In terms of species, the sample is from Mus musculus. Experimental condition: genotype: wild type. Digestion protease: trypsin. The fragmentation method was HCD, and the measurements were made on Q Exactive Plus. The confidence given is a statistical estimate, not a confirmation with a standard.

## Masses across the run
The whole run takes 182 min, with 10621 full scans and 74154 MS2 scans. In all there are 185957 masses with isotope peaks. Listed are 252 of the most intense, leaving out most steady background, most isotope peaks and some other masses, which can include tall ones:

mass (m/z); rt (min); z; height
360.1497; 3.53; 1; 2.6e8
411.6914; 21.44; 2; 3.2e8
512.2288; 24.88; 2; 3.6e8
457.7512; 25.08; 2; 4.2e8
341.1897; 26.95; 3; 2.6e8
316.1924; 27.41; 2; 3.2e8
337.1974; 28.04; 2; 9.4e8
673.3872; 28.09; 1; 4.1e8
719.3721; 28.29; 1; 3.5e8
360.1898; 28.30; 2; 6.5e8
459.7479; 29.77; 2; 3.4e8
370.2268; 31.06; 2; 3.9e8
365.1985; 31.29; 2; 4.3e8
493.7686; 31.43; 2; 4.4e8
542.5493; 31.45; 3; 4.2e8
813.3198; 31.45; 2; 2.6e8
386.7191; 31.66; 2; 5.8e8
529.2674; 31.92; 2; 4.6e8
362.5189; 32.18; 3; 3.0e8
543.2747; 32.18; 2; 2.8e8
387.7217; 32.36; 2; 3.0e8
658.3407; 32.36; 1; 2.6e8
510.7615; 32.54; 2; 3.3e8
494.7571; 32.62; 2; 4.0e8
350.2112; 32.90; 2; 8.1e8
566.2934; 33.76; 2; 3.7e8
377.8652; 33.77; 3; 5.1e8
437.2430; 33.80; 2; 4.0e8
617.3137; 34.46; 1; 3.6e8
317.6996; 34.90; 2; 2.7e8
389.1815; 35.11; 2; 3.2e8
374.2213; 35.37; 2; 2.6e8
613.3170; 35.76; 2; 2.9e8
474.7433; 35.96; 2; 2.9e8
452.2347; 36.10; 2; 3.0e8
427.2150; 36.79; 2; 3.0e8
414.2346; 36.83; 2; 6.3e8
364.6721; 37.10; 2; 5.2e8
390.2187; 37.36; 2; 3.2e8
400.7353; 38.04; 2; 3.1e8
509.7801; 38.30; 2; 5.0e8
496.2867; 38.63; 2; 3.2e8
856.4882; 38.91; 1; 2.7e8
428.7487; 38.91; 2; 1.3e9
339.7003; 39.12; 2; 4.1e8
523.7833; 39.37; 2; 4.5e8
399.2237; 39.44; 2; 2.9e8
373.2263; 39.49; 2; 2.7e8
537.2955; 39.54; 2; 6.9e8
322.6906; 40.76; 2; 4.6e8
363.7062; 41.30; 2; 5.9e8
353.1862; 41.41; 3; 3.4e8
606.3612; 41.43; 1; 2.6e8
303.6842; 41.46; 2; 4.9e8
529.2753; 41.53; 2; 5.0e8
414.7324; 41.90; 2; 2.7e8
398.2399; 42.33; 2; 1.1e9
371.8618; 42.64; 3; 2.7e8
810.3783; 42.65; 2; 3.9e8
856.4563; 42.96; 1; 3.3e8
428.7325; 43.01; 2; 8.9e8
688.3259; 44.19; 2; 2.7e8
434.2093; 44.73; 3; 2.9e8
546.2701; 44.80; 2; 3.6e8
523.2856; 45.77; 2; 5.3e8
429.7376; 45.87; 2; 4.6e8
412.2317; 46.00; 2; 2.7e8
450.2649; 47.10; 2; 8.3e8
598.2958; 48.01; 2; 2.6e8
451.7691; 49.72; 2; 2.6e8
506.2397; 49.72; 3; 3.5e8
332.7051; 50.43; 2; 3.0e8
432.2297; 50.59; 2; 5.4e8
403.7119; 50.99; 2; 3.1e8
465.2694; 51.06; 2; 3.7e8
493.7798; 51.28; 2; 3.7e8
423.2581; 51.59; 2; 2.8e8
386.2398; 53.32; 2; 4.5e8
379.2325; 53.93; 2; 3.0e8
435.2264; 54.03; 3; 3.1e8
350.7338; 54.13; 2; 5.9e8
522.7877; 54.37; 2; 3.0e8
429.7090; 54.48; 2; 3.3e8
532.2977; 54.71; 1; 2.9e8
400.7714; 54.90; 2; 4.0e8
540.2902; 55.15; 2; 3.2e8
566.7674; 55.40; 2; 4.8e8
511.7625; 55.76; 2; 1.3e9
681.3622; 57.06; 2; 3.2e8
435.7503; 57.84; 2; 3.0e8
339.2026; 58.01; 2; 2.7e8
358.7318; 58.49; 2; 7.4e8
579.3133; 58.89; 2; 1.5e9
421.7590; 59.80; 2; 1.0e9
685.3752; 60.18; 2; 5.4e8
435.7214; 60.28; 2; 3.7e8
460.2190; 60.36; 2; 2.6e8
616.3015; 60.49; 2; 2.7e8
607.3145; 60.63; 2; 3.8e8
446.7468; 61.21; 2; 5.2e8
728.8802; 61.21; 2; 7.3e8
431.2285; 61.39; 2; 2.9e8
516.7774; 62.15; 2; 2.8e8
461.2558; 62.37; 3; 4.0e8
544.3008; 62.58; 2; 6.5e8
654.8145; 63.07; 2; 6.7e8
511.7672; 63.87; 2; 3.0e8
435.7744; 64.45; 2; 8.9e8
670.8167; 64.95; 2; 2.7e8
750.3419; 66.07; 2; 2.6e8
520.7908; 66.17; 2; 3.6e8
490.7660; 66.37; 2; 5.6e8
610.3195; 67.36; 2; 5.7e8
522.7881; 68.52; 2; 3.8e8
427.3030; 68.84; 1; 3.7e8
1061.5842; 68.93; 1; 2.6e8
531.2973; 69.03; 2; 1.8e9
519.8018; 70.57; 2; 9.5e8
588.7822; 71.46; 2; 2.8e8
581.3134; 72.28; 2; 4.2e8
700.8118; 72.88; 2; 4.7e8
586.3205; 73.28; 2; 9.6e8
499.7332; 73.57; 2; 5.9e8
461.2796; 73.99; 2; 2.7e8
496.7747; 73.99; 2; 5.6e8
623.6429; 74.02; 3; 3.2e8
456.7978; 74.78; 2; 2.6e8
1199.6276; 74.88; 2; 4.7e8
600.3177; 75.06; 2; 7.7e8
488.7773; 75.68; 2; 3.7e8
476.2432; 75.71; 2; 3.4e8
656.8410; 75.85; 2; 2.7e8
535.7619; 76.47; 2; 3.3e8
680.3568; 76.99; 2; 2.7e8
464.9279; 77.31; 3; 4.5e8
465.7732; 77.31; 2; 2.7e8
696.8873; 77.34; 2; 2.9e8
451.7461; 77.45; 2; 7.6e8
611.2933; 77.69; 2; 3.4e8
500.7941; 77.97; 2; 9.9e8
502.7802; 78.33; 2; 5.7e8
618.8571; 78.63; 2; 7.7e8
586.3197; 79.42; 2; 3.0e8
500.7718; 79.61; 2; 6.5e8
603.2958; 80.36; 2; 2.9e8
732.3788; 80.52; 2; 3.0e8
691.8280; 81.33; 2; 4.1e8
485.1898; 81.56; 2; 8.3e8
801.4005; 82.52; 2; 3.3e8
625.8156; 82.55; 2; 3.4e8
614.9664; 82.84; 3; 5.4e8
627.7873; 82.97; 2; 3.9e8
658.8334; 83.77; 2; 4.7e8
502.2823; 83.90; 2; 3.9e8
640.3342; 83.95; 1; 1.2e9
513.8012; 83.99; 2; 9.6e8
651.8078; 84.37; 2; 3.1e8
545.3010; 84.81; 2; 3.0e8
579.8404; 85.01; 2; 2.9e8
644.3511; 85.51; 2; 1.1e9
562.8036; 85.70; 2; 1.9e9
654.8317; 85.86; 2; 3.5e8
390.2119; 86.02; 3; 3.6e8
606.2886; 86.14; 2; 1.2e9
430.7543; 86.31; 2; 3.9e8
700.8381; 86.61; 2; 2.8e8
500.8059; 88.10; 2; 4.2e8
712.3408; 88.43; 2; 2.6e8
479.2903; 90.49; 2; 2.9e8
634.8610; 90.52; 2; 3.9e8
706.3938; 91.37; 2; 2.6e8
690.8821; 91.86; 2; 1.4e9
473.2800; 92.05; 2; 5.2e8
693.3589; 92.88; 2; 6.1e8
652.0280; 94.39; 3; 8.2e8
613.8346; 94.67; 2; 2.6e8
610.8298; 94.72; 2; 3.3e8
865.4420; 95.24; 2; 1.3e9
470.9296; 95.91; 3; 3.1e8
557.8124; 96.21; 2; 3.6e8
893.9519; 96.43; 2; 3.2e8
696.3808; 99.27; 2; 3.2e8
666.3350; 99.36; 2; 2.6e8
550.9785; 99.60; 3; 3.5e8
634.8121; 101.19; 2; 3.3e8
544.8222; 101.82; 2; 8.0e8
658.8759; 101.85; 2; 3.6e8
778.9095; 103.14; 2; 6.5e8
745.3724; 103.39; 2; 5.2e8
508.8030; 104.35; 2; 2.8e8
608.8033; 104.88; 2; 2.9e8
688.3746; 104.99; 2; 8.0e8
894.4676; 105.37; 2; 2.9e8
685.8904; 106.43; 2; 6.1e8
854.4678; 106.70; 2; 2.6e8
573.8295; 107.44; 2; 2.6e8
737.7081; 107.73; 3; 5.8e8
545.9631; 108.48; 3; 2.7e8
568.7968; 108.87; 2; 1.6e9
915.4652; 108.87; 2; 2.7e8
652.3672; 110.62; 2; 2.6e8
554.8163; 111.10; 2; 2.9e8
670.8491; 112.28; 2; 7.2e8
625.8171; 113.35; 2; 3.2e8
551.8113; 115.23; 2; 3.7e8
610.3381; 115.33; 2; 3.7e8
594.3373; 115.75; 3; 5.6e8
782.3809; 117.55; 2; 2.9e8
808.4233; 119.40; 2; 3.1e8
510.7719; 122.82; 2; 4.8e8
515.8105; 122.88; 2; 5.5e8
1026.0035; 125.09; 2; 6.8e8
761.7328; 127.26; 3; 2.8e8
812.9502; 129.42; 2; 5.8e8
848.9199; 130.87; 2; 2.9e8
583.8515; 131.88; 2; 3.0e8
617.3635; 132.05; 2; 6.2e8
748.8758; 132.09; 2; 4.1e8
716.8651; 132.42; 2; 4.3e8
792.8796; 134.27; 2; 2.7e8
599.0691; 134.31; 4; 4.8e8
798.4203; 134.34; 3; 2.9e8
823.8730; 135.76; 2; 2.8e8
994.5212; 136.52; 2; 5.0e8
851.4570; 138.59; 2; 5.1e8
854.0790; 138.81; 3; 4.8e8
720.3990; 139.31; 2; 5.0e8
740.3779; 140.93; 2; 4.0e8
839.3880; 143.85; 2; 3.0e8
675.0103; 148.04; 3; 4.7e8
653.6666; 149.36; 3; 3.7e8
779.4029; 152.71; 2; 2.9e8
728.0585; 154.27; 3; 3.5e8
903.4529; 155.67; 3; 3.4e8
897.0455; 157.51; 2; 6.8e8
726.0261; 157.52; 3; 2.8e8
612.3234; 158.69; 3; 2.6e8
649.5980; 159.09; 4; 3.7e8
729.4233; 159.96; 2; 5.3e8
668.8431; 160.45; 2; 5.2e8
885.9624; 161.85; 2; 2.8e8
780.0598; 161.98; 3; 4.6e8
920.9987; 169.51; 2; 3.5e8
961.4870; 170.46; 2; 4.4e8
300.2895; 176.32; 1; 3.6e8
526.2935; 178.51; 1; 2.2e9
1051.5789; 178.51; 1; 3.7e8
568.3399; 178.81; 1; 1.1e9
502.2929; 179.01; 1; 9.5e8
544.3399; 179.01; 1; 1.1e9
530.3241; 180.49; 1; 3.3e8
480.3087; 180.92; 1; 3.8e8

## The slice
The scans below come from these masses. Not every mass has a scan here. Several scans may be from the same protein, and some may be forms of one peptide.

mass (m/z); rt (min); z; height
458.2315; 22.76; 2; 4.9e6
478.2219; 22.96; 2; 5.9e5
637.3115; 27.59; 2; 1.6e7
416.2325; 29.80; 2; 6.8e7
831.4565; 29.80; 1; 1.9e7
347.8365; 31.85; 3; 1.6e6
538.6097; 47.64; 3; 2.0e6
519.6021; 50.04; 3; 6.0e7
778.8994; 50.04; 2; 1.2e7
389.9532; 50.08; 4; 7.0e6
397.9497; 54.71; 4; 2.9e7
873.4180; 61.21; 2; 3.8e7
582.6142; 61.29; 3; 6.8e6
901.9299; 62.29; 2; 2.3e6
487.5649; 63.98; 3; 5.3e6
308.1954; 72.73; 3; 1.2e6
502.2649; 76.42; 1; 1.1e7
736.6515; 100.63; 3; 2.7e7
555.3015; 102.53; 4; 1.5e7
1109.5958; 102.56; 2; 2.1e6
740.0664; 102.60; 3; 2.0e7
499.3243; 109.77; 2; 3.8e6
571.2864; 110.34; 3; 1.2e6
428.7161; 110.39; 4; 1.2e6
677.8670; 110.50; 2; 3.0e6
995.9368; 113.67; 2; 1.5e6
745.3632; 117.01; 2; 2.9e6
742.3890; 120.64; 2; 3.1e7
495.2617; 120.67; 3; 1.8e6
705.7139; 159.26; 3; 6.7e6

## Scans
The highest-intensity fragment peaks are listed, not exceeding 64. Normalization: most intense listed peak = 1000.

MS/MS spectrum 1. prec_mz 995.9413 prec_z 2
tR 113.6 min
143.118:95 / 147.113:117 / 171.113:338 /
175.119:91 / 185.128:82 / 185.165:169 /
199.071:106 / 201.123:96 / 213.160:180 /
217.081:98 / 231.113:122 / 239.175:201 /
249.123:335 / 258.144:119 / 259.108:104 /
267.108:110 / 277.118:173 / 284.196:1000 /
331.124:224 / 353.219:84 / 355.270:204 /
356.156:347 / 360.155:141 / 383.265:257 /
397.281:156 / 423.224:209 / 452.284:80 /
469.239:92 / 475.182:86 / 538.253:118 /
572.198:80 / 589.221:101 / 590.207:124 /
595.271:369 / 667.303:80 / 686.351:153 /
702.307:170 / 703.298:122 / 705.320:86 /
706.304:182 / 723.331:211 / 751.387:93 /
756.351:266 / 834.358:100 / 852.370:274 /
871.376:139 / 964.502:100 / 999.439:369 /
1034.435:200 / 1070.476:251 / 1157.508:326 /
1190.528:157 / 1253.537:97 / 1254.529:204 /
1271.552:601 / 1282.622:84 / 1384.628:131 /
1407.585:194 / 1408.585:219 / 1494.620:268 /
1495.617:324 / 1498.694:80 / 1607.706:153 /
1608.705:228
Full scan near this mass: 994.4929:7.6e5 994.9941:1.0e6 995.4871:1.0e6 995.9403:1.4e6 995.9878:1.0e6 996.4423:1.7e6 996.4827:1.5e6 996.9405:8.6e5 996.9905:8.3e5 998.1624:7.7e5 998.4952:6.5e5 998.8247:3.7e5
Match: EFTDNINSAFEQGDFEK, 0.99
From: Iron-sulfur cluster co-chaperone protein HscB (Hscb, Q8K3A0)
Peak identities:
- 147.113: y1
- 199.071: internal-TD-H2O
- 217.081: internal-TD
- 249.123: a2
- 258.144: y2-H2O
- 259.108: b2-H2O
- 277.118: b2
- 331.124: internal-TDN
- 360.155: b3-H2O
- 423.224: y3
- 475.182: b4-H2O
- 538.253: y4
- 589.221: b5-H2O
- 590.207: b5-NH3
- 595.271: y5
- 702.307: b6-H2O
- 703.298: b6-NH3
- 705.320: y6-H2O
- 706.304: y6-NH3
- 723.331: y6
- 834.358: b7
- 852.370: y7
- 999.439: y8
- 1070.476: y9
- 1157.508: y10
- 1253.537: y11-H2O
- 1254.529: y11-NH3
- 1271.552: y11
- 1384.628: y12

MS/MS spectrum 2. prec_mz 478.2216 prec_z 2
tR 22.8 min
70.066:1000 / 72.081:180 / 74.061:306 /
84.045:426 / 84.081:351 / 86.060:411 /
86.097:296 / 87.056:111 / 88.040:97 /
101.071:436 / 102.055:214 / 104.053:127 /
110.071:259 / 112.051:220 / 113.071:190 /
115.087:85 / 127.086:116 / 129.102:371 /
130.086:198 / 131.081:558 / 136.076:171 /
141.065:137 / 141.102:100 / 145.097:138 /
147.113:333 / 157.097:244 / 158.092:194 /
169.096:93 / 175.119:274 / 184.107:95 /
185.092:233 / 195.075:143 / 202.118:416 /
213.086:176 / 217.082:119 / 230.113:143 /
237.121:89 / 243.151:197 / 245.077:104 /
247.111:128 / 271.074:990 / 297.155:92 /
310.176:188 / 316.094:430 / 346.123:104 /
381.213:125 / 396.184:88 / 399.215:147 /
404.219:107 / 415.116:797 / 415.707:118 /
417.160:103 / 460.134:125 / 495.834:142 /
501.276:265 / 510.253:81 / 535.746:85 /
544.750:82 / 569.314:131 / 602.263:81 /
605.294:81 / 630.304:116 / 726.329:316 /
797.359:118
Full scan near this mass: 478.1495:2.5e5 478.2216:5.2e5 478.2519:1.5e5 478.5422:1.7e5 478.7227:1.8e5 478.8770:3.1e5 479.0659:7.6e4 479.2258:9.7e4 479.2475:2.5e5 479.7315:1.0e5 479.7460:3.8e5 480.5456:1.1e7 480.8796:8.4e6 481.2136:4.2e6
Match: [+57.0215]-TATDEAYK, 0.70; something else, 0.30
From: Spectrin alpha chain, non-erythrocytic 1 (Sptan1, P16546), if the peptide is right
Peak identities:
- 74.061: imm. T
- 84.045: imm. E-H2O
- 84.081: imm. K-NH3
- 88.040: imm. D
- 102.055: imm. E
- 129.102: y1-H2O
- 130.086: y1-NH3
- 131.081: a1
- 136.076: imm. Y
- 147.113: y1
- 202.118: a2
- 230.113: b2
- 310.176: y2
- 381.213: y3
- 510.253: y4
- 726.329: y6
- 797.359: y7

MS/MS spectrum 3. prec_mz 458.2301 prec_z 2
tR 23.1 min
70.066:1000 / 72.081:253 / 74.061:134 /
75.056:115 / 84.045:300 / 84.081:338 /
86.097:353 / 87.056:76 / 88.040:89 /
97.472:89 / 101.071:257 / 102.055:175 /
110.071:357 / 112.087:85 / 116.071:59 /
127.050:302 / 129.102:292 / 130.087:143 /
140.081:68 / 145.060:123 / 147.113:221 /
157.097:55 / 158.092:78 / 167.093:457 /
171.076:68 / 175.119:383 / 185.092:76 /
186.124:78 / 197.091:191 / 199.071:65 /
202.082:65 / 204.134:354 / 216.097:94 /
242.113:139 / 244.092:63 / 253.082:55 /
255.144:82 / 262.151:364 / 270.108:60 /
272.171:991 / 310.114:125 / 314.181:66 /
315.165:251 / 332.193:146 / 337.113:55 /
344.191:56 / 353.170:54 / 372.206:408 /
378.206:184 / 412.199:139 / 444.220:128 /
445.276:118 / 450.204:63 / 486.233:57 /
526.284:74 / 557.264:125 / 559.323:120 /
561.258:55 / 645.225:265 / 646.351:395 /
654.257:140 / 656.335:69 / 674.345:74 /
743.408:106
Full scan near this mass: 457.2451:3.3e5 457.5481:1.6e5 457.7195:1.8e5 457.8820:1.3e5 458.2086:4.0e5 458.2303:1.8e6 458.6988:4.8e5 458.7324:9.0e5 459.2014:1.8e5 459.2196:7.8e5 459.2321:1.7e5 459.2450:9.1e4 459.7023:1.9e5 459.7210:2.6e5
Match: [+57.0215]-DPSNLQGK, 0.70; D[+57.0215]PSNLQGK, 0.20
From: Spectrin alpha chain, non-erythrocytic 1 (Sptan1, P16546)
Peak identities (best match):
- 70.066: imm. P
- 84.045: imm. Q-NH3
- 84.081: imm. K-NH3
- 86.097: imm. L/I
- 87.056: imm. N
- 88.040: imm. D
- 101.071: imm. Q
- 129.102: y1-H2O
- 130.087: y1-NH3
- 145.060: a1
- 147.113: y1
- 186.124: y2-H2O
- 204.134: y2
- 242.113: a2
- 270.108: b2
- 314.181: y3-H2O
- 315.165: y3-NH3
- 332.193: y3
- 372.206: y7^2+
- 445.276: y4
- 559.323: y5
- 646.351: y6
- 743.408: y7

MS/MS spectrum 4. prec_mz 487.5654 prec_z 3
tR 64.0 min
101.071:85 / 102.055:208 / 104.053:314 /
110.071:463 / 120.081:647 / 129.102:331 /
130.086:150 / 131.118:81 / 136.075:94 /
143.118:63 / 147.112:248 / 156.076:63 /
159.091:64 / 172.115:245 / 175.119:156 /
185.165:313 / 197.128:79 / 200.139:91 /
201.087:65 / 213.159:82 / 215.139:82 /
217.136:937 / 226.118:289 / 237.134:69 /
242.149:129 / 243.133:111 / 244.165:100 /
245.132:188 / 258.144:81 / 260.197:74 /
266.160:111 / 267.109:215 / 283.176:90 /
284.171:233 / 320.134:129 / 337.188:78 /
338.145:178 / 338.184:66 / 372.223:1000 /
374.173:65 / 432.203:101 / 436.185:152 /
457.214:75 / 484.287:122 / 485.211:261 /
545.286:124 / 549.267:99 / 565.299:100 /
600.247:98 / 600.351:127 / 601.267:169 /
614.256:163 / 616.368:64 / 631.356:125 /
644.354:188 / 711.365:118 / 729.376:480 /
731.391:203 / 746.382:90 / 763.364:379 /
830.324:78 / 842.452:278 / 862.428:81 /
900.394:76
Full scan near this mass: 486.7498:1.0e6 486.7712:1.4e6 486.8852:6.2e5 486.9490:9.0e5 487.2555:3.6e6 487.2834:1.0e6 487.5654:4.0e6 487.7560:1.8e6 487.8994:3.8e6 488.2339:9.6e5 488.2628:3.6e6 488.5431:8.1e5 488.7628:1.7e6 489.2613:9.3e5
Match: HEAFETDFTVHK, 0.99
From: Spectrin alpha chain, non-erythrocytic 1 (Sptan1, P16546)
Peak identities:
- 102.055: imm. E
- 110.071: imm. H
- 120.081: imm. F
- 129.102: y1-H2O
- 130.086: y1-NH3
- 147.112: y1
- 266.160: y2-H2O
- 267.109: b2
- 284.171: y2
- 320.134: b3-H2O
- 338.145: b3
- 338.184: internal-TVH
- 484.287: y4
- 485.211: b4
- 614.256: b5
- 631.356: y5
- 746.382: y6
- 830.324: b7

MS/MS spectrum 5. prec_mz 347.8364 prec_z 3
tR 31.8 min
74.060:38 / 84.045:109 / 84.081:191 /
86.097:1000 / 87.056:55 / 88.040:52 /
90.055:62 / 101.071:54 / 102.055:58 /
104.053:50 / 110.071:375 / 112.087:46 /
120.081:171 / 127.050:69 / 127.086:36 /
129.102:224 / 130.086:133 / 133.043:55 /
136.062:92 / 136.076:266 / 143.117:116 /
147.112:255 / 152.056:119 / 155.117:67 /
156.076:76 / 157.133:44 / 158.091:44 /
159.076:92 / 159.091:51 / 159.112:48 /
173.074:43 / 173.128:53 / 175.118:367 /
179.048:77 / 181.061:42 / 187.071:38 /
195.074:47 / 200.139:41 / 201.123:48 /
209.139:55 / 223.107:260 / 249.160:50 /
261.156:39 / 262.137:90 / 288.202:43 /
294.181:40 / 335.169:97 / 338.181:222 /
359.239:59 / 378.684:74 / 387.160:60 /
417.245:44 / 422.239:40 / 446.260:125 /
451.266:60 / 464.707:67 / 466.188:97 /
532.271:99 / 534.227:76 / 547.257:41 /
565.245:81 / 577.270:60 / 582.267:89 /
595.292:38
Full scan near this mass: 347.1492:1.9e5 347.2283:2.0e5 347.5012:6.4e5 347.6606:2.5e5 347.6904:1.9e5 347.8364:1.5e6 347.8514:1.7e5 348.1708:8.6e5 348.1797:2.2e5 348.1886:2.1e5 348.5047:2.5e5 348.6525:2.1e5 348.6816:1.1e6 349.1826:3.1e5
Match: LGDSHDLQ[+0.9840]R, 0.90
From: Spectrin alpha chain, non-erythrocytic 1 (Sptan1, P16546)
Peak identities:
- 86.097: imm. L/I
- 88.040: imm. D
- 110.071: imm. H
- 112.087: imm. R-NH3
- 143.117: a2
- 158.091: y1-NH3
- 175.118: y1
- 335.169: y5^2+
- 378.684: y6^2+
- 417.245: y3
- 464.707: y8^2+
- 532.271: y4

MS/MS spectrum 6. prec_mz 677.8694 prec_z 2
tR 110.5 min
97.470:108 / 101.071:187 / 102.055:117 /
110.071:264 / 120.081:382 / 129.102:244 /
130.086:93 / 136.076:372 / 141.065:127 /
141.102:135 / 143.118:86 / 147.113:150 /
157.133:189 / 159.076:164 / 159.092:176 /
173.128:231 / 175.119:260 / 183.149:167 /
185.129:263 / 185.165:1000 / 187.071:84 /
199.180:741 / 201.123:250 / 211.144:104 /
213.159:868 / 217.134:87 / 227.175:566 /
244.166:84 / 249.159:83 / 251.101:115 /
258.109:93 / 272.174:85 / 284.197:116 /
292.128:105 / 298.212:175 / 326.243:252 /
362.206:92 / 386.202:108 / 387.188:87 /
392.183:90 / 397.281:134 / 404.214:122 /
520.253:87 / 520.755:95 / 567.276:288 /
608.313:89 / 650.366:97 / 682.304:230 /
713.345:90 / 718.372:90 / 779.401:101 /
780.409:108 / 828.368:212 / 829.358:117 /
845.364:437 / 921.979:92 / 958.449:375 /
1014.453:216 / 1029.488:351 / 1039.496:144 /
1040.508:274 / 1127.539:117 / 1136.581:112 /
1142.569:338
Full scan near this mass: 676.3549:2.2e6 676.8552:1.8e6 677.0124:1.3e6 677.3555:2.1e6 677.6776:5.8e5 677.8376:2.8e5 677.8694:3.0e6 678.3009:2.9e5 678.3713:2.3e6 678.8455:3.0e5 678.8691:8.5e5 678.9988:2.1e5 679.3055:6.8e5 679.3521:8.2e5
Match: LVLALYDYQEK, 0.99
From: Spectrin alpha chain, non-erythrocytic 1 (Sptan1, P16546)
Peak identities:
- 101.071: imm. Q
- 102.055: imm. E
- 129.102: y1-H2O
- 130.086: y1-NH3
- 136.076: imm. Y
- 147.113: y1
- 185.165: a2
- 213.159: b2
- 284.197: internal-VLA
- 298.212: internal-LAL
- 326.243: b3
- 386.202: y3-H2O
- 387.188: y3-NH3
- 392.183: internal-LYD
- 397.281: b4
- 404.214: y3
- 567.276: y4
- 682.304: y5
- 845.364: y6
- 958.449: y7
- 1029.488: y8
- 1142.569: y9

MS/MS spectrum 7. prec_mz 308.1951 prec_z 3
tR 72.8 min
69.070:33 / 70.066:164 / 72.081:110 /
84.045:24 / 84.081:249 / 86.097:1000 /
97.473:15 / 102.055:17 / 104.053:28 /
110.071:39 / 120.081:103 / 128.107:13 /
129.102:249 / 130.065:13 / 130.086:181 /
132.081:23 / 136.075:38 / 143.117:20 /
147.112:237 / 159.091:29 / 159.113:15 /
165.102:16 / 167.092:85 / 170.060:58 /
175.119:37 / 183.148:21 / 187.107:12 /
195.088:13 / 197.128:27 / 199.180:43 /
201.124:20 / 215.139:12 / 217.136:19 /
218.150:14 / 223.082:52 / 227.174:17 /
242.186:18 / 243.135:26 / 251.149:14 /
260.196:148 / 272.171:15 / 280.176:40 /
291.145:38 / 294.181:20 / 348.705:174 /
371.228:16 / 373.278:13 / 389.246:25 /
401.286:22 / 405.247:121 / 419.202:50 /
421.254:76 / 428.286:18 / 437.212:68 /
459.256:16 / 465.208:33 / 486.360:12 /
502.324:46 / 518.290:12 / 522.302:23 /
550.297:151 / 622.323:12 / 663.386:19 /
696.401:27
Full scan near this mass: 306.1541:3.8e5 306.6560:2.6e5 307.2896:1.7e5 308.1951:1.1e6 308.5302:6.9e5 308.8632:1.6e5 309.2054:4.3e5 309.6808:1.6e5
Match: [+57.0215]-HLIELLK, 0.60; H[+57.0215]LIELLK, 0.10; something else, 0.30
From: Tyrosine-protein kinase JAK2 (Jak2, Q62120) (or a close relative), if the peptide is right
Peak identities (best match):
- 84.045: imm. E-H2O
- 84.081: imm. K-NH3
- 86.097: imm. L/I
- 102.055: imm. E
- 110.071: imm. H
- 129.102: y1-H2O
- 130.086: y1-NH3
- 147.112: y1
- 167.092: a1
- 195.088: b1
- 199.180: internal-LI-CO
- 215.139: internal-IE-CO
- 227.174: internal-LI
- 242.186: y2-H2O
- 243.135: internal-IE
- 260.196: y2
- 280.176: a2
- 373.278: y3
- 421.254: b3
- 502.324: y4
- 522.302: a4
- 550.297: b4
- 663.386: b5

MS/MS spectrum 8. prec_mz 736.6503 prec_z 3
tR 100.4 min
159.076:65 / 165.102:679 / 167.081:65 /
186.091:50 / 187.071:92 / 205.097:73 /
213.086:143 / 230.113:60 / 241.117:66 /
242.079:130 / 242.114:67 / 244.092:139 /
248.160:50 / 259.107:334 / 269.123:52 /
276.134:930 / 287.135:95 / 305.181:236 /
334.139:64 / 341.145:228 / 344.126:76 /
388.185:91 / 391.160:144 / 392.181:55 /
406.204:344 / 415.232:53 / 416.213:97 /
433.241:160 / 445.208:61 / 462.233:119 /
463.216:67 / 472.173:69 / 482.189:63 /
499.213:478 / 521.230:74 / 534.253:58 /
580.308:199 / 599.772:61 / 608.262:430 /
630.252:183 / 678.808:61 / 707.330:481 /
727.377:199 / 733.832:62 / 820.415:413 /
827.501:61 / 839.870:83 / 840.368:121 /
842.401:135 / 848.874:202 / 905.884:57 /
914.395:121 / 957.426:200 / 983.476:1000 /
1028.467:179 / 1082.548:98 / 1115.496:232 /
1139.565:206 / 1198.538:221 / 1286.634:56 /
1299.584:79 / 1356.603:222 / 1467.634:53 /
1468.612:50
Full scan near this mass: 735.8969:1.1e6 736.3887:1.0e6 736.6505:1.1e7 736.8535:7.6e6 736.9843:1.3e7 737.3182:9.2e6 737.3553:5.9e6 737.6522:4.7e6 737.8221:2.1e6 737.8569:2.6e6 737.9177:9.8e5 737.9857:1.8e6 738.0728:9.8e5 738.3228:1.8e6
Match: unidentified

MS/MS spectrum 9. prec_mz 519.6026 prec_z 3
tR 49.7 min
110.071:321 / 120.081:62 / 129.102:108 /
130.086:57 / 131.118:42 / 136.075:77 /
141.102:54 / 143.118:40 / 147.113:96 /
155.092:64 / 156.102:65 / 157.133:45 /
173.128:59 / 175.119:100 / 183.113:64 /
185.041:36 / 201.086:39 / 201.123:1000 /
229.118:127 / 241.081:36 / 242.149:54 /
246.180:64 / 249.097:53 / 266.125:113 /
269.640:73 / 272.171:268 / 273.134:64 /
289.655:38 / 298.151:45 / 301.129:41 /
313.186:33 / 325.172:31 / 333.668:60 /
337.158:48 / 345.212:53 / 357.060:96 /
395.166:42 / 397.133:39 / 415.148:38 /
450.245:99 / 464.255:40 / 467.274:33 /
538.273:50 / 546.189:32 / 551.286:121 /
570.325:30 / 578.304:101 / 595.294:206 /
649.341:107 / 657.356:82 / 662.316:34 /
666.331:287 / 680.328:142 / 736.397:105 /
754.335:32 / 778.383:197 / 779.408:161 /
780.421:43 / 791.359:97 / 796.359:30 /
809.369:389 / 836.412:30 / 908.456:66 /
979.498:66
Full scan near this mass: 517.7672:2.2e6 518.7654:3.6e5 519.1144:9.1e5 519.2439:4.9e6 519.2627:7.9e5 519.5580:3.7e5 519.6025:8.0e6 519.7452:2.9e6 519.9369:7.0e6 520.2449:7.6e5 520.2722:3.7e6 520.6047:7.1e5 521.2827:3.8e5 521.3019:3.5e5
Match: HQALQAEIAGHEPR, 0.99
From: Spectrin alpha chain, non-erythrocytic 1 (Sptan1, P16546)
Peak identities:
- 110.071: imm. H
- 175.119: y1
- 242.149: internal-IAG
- 249.097: b2-NH3
- 266.125: b2
- 269.640: y4^2+
- 272.171: y2
- 289.655: b5^2+
- 298.151: y5^2+
- 313.186: internal-QAL
- 325.172: b6^2+
- 333.668: y6^2+
- 337.158: b3
- 395.166: internal-AGHE
- 450.245: b4
- 538.273: y4
- 578.304: b5
- 595.294: y5
- 649.341: b6
- 666.331: y6
- 778.383: b7
- 779.408: y7
- 908.456: y8
- 979.498: y9

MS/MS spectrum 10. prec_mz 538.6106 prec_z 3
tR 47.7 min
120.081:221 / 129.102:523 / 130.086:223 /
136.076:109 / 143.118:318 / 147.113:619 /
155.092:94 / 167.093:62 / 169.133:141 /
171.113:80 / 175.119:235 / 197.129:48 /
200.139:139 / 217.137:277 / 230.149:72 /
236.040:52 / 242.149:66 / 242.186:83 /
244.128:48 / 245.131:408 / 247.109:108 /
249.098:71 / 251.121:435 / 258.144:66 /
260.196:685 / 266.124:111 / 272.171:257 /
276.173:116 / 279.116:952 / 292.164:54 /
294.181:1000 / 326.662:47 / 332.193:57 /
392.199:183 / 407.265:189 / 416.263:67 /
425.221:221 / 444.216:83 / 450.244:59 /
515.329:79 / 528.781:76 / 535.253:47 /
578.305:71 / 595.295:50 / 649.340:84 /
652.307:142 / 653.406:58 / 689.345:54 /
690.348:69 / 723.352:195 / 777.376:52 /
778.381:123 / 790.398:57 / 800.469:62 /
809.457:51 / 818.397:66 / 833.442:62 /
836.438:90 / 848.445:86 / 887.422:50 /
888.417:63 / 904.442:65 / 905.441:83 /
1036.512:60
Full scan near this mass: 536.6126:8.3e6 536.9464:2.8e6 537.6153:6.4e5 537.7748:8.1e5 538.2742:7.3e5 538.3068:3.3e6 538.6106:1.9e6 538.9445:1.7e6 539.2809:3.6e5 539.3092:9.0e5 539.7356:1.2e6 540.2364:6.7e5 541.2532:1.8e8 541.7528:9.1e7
Compared with scan 9, the neutral mass is about 57.02 Da heavier. The peaks in common include that scan's b2, b4, b5, b6, b7, y1 and y2. Shifted by that mass, divided by the ion's charge: scan 9's y4 to 595.295, y5 to 652.307, y5^2+ to 326.662, y6 to 723.352, y7 to 836.438.
Match: HQALQAEIAGH[+57.0215]EPR, 0.70; HQALQAEIAGHE[+57.0215]PR, 0.05; something else, 0.25
From: Spectrin alpha chain, non-erythrocytic 1 (Sptan1, P16546), if the peptide is right
Peak identities (best match):
- 175.119: y1
- 249.098: b2-NH3
- 266.124: b2
- 272.171: y2
- 326.662: y5^2+
- 450.244: b4
- 578.305: b5
- 595.295: y4
- 649.340: b6
- 652.307: y5
- 723.352: y6
- 778.381: b7
- 836.438: y7
- 1036.512: y9

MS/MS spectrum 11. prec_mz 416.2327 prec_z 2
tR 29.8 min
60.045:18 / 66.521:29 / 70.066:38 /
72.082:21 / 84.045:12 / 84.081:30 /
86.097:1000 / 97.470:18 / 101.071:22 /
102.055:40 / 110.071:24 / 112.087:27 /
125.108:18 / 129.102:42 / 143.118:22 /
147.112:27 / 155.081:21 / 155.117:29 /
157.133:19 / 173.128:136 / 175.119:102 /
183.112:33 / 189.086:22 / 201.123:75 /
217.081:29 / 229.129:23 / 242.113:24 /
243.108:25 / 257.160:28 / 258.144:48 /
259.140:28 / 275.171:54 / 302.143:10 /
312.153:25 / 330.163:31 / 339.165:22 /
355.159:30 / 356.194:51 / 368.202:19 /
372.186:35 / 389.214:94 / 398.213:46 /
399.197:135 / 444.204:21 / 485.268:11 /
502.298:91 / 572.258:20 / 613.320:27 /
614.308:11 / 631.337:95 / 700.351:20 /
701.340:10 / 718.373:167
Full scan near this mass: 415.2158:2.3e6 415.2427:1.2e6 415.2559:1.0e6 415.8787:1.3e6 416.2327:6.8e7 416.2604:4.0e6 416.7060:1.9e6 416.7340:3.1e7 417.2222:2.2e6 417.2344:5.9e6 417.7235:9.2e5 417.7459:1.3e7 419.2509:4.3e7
Match: LSELNQK, 0.99
From: Spectrin alpha chain, non-erythrocytic 1 (Sptan1, P16546)
Peak identities:
- 60.045: imm. S
- 84.045: imm. E-H2O
- 84.081: imm. K-NH3
- 86.097: imm. L/I
- 101.071: imm. Q
- 102.055: imm. E
- 129.102: y1-H2O
- 147.112: y1
- 173.128: a2
- 183.112: b2-H2O
- 189.086: internal-SE-CO
- 201.123: b2
- 217.081: internal-SE
- 243.108: internal-NQ
- 257.160: y2-H2O
- 258.144: y2-NH3
- 275.171: y2
- 312.153: b3-H2O
- 330.163: b3
- 356.194: internal-LNQ
- 372.186: y3-NH3
- 389.214: y3
- 485.268: y4-NH3
- 502.298: y4
- 614.308: y5-NH3
- 631.337: y5
- 701.340: y6-NH3
- 718.373: y6

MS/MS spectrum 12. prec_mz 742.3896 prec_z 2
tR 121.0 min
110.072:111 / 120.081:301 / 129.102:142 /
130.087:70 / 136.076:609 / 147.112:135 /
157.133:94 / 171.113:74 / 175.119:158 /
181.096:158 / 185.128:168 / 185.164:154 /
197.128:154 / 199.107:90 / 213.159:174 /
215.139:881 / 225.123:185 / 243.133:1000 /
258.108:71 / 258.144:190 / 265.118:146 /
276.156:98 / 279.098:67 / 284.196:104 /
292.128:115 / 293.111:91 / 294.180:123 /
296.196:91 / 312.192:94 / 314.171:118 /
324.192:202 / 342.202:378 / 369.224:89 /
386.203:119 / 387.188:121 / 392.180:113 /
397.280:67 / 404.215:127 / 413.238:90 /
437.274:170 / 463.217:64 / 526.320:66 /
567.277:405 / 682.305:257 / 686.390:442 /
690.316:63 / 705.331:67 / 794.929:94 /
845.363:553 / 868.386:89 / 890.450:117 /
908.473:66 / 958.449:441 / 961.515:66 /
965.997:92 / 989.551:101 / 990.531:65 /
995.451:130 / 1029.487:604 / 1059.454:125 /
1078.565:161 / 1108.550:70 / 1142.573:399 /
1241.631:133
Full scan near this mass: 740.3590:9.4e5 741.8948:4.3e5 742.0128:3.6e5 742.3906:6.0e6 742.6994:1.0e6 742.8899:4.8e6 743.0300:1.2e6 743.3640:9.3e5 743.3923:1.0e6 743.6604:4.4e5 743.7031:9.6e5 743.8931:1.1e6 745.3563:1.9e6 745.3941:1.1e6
Compared with scan 6, the neutral mass is about 129.04 Da heavier. Shared peaks include scan 6's y1, y3, y4, y5, y6, y7, y8 and y9. Moved by the same mass: that scan's b2 to 342.202 (b3 here), b4 to 526.320 (b5 here).
Match: ELVLALYDYQEK, 0.99
From: Spectrin alpha chain, non-erythrocytic 1 (Sptan1, P16546)
Peak identities:
- 129.102: y1-H2O
- 130.087: y1-NH3
- 136.076: imm. Y
- 147.112: y1
- 157.133: internal-LA-CO
- 185.128: internal-LA
- 185.164: internal-LV-CO
- 213.159: internal-LV
- 215.139: a2
- 225.123: b2-H2O
- 243.133: b2
- 258.108: internal-QE
- 258.144: y2-H2O
- 276.156: y2
- 279.098: internal-YD
- 284.196: internal-VLA
- 292.128: internal-YQ
- 324.192: b3-H2O
- 342.202: b3
- 386.203: y3-H2O
- 387.188: y3-NH3
- 392.180: internal-LYD
- 397.280: internal-LVLA
- 404.215: y3
- 437.274: b4-H2O
- 463.217: internal-ALYD
- 526.320: b5
- 567.277: y4
- 682.305: y5
- 845.363: y6
- 958.449: y7
- 1029.487: y8
- 1142.573: y9
- 1241.631: y10

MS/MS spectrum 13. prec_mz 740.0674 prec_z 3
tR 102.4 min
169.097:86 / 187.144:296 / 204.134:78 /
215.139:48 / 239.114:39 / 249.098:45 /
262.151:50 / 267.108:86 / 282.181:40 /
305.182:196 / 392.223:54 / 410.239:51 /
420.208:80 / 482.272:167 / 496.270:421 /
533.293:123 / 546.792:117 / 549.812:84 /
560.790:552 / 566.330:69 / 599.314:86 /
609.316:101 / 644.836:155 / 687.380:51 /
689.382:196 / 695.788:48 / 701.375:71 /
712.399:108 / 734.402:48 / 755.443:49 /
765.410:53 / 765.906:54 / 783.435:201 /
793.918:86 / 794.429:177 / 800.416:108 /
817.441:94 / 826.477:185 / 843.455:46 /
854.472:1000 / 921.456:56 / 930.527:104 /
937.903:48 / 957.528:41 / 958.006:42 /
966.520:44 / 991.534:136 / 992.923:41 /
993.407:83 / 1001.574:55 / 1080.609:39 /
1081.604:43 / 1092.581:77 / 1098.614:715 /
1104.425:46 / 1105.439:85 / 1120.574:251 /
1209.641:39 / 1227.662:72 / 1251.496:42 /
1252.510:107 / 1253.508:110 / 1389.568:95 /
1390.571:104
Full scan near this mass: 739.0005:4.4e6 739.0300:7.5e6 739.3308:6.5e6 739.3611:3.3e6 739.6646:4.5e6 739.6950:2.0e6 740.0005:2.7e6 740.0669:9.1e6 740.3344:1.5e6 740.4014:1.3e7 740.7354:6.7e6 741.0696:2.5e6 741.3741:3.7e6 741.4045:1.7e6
Match: RLEAELAAHEPAIQGVLDTGK, 0.99
From: Spectrin alpha chain, non-erythrocytic 1 (Sptan1, P16546)
Peak identities:
- 169.097: internal-PA
- 204.134: y2
- 239.114: internal-HE-CO
- 249.098: internal-HE-H2O
- 267.108: internal-HE
- 282.181: internal-PAI
- 305.182: y3
- 392.223: b7^2+
- 410.239: internal-PAIQ
- 420.208: y4
- 496.270: b9^2+
- 533.293: y5
- 549.812: y11^2+
- 560.790: b10^2+
- 566.330: internal-PAIQGV
- 599.314: b5
- 609.316: b11^2+
- 644.836: b12^2+
- 689.382: y7
- 701.375: b13^2+
- 712.399: b6
- 755.443: a7
- 765.410: b14^2+
- 765.906: b14^2+ isotope
- 783.435: b7
- 793.918: b15^2+
- 800.416: y8-NH3
- 817.441: y8
- 826.477: a8
- 843.455: b16^2+
- 854.472: b8
- 930.527: y9
- 991.534: b9
- 1080.609: y11-H2O
- 1081.604: y11-H2O isotope
- 1092.581: a10
- 1098.614: y11
- 1120.574: b10
- 1209.641: y12-H2O
- 1227.662: y12

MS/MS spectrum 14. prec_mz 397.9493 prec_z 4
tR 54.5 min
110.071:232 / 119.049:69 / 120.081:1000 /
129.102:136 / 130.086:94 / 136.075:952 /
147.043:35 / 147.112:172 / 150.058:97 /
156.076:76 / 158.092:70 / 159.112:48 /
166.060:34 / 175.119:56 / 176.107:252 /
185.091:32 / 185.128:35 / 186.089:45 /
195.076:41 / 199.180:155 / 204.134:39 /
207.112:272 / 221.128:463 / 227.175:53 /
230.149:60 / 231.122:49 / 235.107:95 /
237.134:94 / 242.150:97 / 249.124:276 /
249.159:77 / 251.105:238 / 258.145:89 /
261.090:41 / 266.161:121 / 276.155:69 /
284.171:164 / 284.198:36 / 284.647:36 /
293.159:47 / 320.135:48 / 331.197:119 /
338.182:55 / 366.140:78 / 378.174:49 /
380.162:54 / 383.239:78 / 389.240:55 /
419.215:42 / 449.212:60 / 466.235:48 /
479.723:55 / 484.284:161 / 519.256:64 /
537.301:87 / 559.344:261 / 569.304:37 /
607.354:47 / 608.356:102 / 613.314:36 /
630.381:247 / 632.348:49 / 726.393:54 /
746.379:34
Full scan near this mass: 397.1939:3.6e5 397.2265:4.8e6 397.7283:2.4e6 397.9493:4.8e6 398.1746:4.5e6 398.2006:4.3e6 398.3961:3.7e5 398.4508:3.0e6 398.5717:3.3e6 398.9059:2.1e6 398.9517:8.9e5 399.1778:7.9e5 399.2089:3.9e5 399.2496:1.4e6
Against scan 4, this peptide measures about 128.09 Da heavier. The peaks in common include that scan's y1, y2, y4 and y6. Shifted by that mass: that scan's b3 to 466.235 (b4 here).
Match: KHEAFETDFTVHK, 0.99
From: Spectrin alpha chain, non-erythrocytic 1 (Sptan1, P16546)
Peak identities:
- 110.071: imm. H
- 120.081: imm. F
- 129.102: y1-H2O
- 130.086: y1-NH3
- 147.112: y1
- 266.161: b2
- 284.171: y2
- 338.182: internal-TVH
- 378.174: b3-NH3
- 383.239: y3
- 449.212: b4-NH3
- 466.235: b4
- 484.284: y4
- 746.379: y6

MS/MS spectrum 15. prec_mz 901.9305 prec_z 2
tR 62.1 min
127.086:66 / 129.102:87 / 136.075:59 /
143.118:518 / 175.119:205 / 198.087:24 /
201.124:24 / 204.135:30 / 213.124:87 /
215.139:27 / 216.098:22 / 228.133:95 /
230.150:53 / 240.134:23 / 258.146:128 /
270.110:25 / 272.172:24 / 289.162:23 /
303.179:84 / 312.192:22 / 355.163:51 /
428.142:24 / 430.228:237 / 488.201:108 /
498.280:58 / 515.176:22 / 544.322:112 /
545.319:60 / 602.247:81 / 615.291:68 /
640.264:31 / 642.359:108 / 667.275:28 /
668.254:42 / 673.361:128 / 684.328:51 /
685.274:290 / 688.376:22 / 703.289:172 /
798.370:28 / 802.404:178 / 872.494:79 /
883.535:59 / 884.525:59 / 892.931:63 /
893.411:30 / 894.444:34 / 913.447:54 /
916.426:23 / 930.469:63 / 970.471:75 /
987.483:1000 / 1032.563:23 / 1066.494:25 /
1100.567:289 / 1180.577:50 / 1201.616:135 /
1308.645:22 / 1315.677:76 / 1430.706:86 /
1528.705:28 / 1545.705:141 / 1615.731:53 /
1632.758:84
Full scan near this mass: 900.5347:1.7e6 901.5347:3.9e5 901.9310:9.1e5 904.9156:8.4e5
Match: [+57.0215]-LSDDNTIGQEEIQQR, 0.80; something else, 0.20
From: Spectrin alpha chain, non-erythrocytic 1 (Sptan1, P16546), if the peptide is right
Peak identities:
- 143.118: a1
- 175.119: y1
- 198.087: internal-NT-H2O
- 215.139: internal-TI
- 216.098: internal-NT
- 230.150: a2
- 240.134: b2-H2O
- 258.146: b2
- 303.179: y2
- 355.163: b3-H2O
- 488.201: b4
- 544.322: y4
- 602.247: b5
- 673.361: y5
- 685.274: b6-H2O
- 703.289: b6
- 798.370: b7-H2O
- 802.404: y6
- 892.931: prec-H2O^2+
- 893.411: prec-NH3^2+
- 913.447: y7-NH3
- 930.469: y7
- 970.471: y8-NH3
- 987.483: y8
- 1100.567: y9
- 1201.616: y10
- 1315.677: y11
- 1430.706: y12
- 1528.705: y13-NH3
- 1545.705: y13
- 1615.731: y14-NH3
- 1632.758: y14

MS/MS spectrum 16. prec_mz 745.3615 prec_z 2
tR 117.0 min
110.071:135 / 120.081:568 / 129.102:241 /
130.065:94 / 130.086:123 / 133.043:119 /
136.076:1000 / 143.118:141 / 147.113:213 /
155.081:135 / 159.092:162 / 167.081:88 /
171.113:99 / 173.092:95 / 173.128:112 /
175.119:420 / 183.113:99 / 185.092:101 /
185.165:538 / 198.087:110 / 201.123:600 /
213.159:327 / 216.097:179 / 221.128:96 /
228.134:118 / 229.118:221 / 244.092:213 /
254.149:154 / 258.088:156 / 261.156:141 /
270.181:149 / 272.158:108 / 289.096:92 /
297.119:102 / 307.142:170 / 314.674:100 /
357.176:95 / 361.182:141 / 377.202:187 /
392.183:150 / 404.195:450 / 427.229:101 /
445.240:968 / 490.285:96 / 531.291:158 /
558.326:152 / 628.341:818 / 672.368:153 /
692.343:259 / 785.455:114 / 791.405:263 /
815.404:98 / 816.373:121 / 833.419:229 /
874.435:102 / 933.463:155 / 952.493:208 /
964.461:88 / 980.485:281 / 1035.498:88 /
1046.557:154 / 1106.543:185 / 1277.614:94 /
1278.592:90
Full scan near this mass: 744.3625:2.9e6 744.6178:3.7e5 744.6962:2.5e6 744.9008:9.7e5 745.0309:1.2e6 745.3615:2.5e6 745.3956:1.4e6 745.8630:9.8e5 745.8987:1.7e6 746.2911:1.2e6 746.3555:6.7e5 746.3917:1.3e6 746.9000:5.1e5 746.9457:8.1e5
Match: EANELQ[+0.9840]QWITEK, 0.50; EANELQQ[+0.9840]WITEK, 0.20; something else, 0.30
From: Spectrin alpha chain, non-erythrocytic 1 (Sptan1, P16546), if the peptide is right
Peak identities (best match):
- 129.102: y1-H2O
- 130.086: y1-NH3
- 147.113: y1
- 159.092: imm. W
- 173.092: a2
- 297.119: b3-H2O
- 377.202: y3
- 490.285: y4
- 933.463: y7
- 1046.557: y8

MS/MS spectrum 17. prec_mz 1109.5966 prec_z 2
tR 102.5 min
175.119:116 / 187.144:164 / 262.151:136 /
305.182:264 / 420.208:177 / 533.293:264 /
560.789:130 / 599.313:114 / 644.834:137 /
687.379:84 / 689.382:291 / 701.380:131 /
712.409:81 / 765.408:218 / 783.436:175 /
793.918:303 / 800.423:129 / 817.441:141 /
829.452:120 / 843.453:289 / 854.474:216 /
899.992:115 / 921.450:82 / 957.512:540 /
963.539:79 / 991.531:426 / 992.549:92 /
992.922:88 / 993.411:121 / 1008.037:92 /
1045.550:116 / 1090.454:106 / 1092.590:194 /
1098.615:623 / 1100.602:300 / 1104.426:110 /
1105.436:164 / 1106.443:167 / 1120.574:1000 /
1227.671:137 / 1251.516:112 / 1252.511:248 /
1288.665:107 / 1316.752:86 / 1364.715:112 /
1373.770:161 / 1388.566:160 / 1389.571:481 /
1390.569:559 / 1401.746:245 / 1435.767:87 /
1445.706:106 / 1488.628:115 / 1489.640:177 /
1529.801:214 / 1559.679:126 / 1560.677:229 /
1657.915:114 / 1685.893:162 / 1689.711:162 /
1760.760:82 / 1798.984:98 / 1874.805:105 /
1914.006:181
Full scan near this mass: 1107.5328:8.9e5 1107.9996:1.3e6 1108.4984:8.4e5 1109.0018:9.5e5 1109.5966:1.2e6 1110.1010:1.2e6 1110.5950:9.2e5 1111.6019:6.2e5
Same neutral mass as scan 13, at another charge and at about the same time. Recurring here: that scan's b15^2+, b16^2+, y3, y4, y5, y7, y8 and y11.
Match: RLEAELAAHEPAIQGVLDTGK, 0.99
From: Spectrin alpha chain, non-erythrocytic 1 (Sptan1, P16546)
Peak identities:
- 305.182: y3
- 420.208: y4
- 533.293: y5
- 560.789: b10^2+
- 599.313: b5
- 644.834: b12^2+
- 689.382: y7
- 701.380: b13^2+
- 765.408: b14^2+
- 783.436: b7
- 793.918: b15^2+
- 800.423: y8-NH3
- 817.441: y8
- 843.453: b16^2+
- 854.474: b8
- 899.992: b17^2+
- 957.512: b18^2+
- 963.539: a9
- 991.531: b9
- 1008.037: b19^2+
- 1098.615: y11
- 1120.574: b10
- 1288.665: b12
- 1364.715: y13
- 1401.746: b13
- 1435.767: y14
- 1529.801: b14
- 1685.893: b16
- 1798.984: b17
- 1914.006: b18

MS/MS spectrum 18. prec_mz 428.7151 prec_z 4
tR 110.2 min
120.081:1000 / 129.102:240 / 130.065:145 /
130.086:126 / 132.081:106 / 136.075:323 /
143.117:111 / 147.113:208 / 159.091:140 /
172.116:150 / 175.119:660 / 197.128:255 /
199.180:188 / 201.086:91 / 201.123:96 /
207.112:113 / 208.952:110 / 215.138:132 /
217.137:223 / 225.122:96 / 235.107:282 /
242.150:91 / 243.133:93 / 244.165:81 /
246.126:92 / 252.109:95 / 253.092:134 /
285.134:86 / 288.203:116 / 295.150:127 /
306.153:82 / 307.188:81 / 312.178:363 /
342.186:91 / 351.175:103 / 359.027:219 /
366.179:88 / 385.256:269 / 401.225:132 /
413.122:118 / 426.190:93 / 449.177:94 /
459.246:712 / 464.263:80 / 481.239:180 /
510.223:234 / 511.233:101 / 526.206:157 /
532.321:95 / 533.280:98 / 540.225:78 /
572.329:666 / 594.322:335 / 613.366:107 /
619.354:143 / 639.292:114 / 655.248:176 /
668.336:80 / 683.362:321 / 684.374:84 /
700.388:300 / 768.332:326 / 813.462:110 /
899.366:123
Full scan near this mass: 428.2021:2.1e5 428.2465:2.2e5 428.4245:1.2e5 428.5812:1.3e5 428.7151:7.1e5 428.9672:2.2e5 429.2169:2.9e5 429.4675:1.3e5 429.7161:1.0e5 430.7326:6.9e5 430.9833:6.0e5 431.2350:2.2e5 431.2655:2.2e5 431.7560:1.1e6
Match: MLDHC[+57.0215]LELQLFHR, 0.99
From: Spectrin alpha chain, non-erythrocytic 1 (Sptan1, P16546)
Peak identities:
- 120.081: imm. F
- 175.119: y1
- 217.137: a2
- 295.150: y2-NH3
- 312.178: y2
- 342.186: y5-NH3^2+
- 366.179: internal-LDH
- 413.122: internal-DHC[+57.0215]
- 459.246: y3
- 526.206: internal-LDHC[+57.0215]
- 540.225: internal-HC[+57.0215]LE
- 572.329: y4
- 668.336: y10-NH3^2+
- 683.362: y5-NH3
- 700.388: y5
- 899.366: b7

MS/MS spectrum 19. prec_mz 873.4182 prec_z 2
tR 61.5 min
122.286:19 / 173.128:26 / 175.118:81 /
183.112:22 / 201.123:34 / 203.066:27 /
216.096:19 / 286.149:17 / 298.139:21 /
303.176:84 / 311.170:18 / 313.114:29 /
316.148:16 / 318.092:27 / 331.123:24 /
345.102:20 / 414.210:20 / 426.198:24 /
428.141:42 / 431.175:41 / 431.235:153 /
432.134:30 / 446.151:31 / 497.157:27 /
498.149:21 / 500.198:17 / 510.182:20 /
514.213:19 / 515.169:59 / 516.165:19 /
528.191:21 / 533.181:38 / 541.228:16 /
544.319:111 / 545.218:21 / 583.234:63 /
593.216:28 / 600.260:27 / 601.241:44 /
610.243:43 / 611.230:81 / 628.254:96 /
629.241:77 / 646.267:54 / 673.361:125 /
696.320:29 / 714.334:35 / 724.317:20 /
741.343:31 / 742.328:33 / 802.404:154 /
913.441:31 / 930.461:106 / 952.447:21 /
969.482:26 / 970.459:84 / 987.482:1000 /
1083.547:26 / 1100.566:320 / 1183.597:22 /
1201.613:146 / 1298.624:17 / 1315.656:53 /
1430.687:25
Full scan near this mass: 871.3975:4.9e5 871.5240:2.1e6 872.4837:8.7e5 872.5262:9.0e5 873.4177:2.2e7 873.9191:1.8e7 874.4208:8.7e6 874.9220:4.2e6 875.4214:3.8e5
Match: LSDDNTIGQEEIQQR, 0.99
From: Spectrin alpha chain, non-erythrocytic 1 (Sptan1, P16546)
Peak identities:
- 173.128: a2
- 175.118: y1
- 183.112: b2-H2O
- 201.123: b2
- 203.066: internal-SD
- 216.096: internal-NT
- 286.149: y2-NH3
- 298.139: b3-H2O
- 303.176: y2
- 313.114: internal-DNT-H2O
- 316.148: b3
- 318.092: internal-SDD
- 331.123: internal-DNT
- 345.102: internal-DDN
- 414.210: y3-NH3
- 431.175: b4
- 431.235: y3
- 432.134: internal-SDDN
- 446.151: internal-DDNT
- 528.191: b5-NH3
- 544.319: y4
- 545.218: b5
- 628.254: b6-H2O
- 629.241: b6-NH3
- 646.267: b6
- 673.361: y5
- 741.343: b7-H2O
- 742.328: b7-NH3
- 802.404: y6
- 913.441: y7-NH3
- 930.461: y7
- 970.459: y8-NH3
- 987.482: y8
- 1083.547: y9-NH3
- 1100.566: y9
- 1183.597: y10-H2O
- 1201.613: y10
- 1298.624: y11-NH3
- 1315.656: y11
- 1430.687: y12

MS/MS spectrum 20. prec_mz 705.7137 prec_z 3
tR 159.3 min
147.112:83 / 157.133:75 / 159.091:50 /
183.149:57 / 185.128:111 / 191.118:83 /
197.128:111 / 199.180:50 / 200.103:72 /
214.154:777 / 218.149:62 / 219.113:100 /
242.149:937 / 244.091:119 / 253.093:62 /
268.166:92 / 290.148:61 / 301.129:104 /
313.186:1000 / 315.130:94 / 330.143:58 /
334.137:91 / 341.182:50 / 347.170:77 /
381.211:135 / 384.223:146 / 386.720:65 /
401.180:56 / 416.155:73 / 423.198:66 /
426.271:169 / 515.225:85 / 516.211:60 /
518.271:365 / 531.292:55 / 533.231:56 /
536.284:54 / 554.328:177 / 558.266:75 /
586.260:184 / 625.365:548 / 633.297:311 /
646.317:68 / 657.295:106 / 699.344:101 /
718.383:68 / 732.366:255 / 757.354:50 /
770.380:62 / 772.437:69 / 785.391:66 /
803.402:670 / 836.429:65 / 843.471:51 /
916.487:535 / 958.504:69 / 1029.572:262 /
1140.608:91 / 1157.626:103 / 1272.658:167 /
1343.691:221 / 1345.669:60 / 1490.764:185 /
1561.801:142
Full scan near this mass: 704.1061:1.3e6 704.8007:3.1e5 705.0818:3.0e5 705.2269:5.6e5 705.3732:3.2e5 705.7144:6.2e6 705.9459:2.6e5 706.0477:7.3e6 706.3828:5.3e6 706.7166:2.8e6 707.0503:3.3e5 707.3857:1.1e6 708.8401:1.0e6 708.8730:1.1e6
Match: [+57.0215]-IAALQAFADQLIAVDHYAK, 0.75; something else, 0.25
From: Spectrin alpha chain, non-erythrocytic 1 (Sptan1, P16546), if the peptide is right
Peak identities:
- 147.112: y1
- 157.133: internal-AL-CO
- 185.128: internal-AL
- 191.118: internal-AF-CO
- 200.103: internal-QA
- 214.154: a2
- 218.149: y2
- 219.113: internal-AF
- 242.149: b2
- 244.091: internal-DQ
- 253.093: internal-DH
- 290.148: internal-AFA
- 301.129: internal-HY
- 313.186: b3
- 315.130: internal-ADQ
- 334.137: internal-FAD
- 347.170: internal-QAF
- 381.211: y3
- 384.223: internal-AALQ
- 416.155: internal-DHY
- 423.198: internal-AVDH
- 426.271: b4
- 515.225: internal-VDHY
- 518.271: y4
- 554.328: b5
- 625.365: b6
- 633.297: y5
- 732.366: y6
- 772.437: b7
- 785.391: y7-H2O
- 803.402: y7
- 836.429: y15-H2O^2+
- 843.471: b8
- 916.487: y8
- 958.504: b9
- 1029.572: y9
- 1140.608: y10-NH3
- 1157.626: y10
- 1272.658: y11
- 1343.691: y12
- 1490.764: y13
- 1561.801: y14

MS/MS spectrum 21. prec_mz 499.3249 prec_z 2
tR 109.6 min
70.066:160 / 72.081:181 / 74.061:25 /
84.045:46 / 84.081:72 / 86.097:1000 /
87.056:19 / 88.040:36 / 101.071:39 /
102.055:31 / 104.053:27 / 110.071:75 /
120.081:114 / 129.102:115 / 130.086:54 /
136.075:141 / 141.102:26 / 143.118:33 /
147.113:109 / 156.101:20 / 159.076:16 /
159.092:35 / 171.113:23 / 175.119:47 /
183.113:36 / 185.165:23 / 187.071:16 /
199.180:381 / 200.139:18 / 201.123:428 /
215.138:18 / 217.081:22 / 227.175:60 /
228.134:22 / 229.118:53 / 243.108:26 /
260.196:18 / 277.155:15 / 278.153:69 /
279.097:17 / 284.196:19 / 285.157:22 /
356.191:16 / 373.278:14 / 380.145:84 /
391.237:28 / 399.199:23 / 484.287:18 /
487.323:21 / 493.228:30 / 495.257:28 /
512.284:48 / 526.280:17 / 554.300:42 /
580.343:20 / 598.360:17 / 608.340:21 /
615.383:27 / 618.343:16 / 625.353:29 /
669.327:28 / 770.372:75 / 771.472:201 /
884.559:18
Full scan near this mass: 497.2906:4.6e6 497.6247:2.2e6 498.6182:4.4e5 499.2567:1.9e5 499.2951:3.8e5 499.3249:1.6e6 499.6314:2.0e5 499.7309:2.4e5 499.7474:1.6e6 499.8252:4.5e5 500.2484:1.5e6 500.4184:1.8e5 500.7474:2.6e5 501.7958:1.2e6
Match: LIGVQNLLK, 0.99
From: Spectrin alpha chain, non-erythrocytic 1 (Sptan1, P16546)
Peak identities:
- 72.081: imm. V
- 84.045: imm. Q-NH3
- 84.081: imm. K-NH3
- 86.097: imm. L/I
- 87.056: imm. N
- 101.071: imm. Q
- 129.102: y1-H2O
- 130.086: y1-NH3
- 143.118: internal-IG-CO
- 147.113: y1
- 171.113: internal-IG
- 199.180: a2
- 200.139: internal-VQ-CO
- 227.175: b2
- 228.134: internal-VQ
- 243.108: internal-QN
- 260.196: y2
- 284.196: b3
- 285.157: internal-GVQ
- 356.191: internal-QNL
- 373.278: y3
- 399.199: internal-GVQN
- 487.323: y4
- 598.360: y5-NH3
- 608.340: b6-NH3
- 615.383: y5
- 771.472: y7
- 884.559: y8

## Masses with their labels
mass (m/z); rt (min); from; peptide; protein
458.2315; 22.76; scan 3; [+57.0215]-DPSNLQGK (site uncertain); Sptan1
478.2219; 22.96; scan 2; [+57.0215]-TATDEAYK (uncertain); Sptan1, if the peptide is right
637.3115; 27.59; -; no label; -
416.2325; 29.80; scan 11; LSELNQK; Sptan1
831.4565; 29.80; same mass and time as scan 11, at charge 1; LSELNQK; Sptan1
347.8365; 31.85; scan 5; LGDSHDLQ[+0.9840]R; Sptan1
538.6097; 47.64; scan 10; HQALQAEIAGH[+57.0215]EPR (uncertain); Sptan1, if the peptide is right
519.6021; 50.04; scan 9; HQALQAEIAGHEPR; Sptan1
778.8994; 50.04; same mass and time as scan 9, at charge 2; HQALQAEIAGHEPR; Sptan1
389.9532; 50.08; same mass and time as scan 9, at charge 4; HQALQAEIAGHEPR; Sptan1
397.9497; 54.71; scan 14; KHEAFETDFTVHK; Sptan1
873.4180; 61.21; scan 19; LSDDNTIGQEEIQQR; Sptan1
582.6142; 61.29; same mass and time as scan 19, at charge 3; LSDDNTIGQEEIQQR; Sptan1
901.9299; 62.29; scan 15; [+57.0215]-LSDDNTIGQEEIQQR (uncertain); Sptan1, if the peptide is right
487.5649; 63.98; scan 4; HEAFETDFTVHK; Sptan1
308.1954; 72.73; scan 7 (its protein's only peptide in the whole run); [+57.0215]-HLIELLK (uncertain); Jak2 (or a close relative), if the peptide is right (rests on one peptide)
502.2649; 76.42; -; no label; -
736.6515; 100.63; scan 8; no label; -
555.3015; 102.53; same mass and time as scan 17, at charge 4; RLEAELAAHEPAIQGVLDTGK; Sptan1
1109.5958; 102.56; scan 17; RLEAELAAHEPAIQGVLDTGK; Sptan1
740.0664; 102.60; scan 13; RLEAELAAHEPAIQGVLDTGK; Sptan1
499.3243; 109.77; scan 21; LIGVQNLLK; Sptan1
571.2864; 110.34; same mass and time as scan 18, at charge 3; MLDHC[+57.0215]LELQLFHR; Sptan1
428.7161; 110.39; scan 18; MLDHC[+57.0215]LELQLFHR; Sptan1
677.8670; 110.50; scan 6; LVLALYDYQEK; Sptan1
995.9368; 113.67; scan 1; EFTDNINSAFEQGDFEK; Hscb
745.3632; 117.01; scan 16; EANELQ[+0.9840]QWITEK (only a guess); Sptan1, if the peptide is right
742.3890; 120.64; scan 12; ELVLALYDYQEK; Sptan1
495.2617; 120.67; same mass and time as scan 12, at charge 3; ELVLALYDYQEK; Sptan1
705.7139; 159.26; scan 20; [+57.0215]-IAALQAFADQLIAVDHYAK (uncertain); Sptan1, if the peptide is right

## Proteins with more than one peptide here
- Scans 3, 4, 5, 6, 9, 11, 12, 13, 14, 17, 18, 19 and 21: 12 peptides of Spectrin alpha chain, non-erythrocytic 1 (Sptan1, P16546). These scans cover residues 603-610, 816-824, 826-839, 865-871, 970-981, 1335-1343, 1440-1452, 1808-1828, 1830-1844 and 1911-1923 of its 2472 residues. Scans 2, 10, 15, 16 and 20 may belong here too.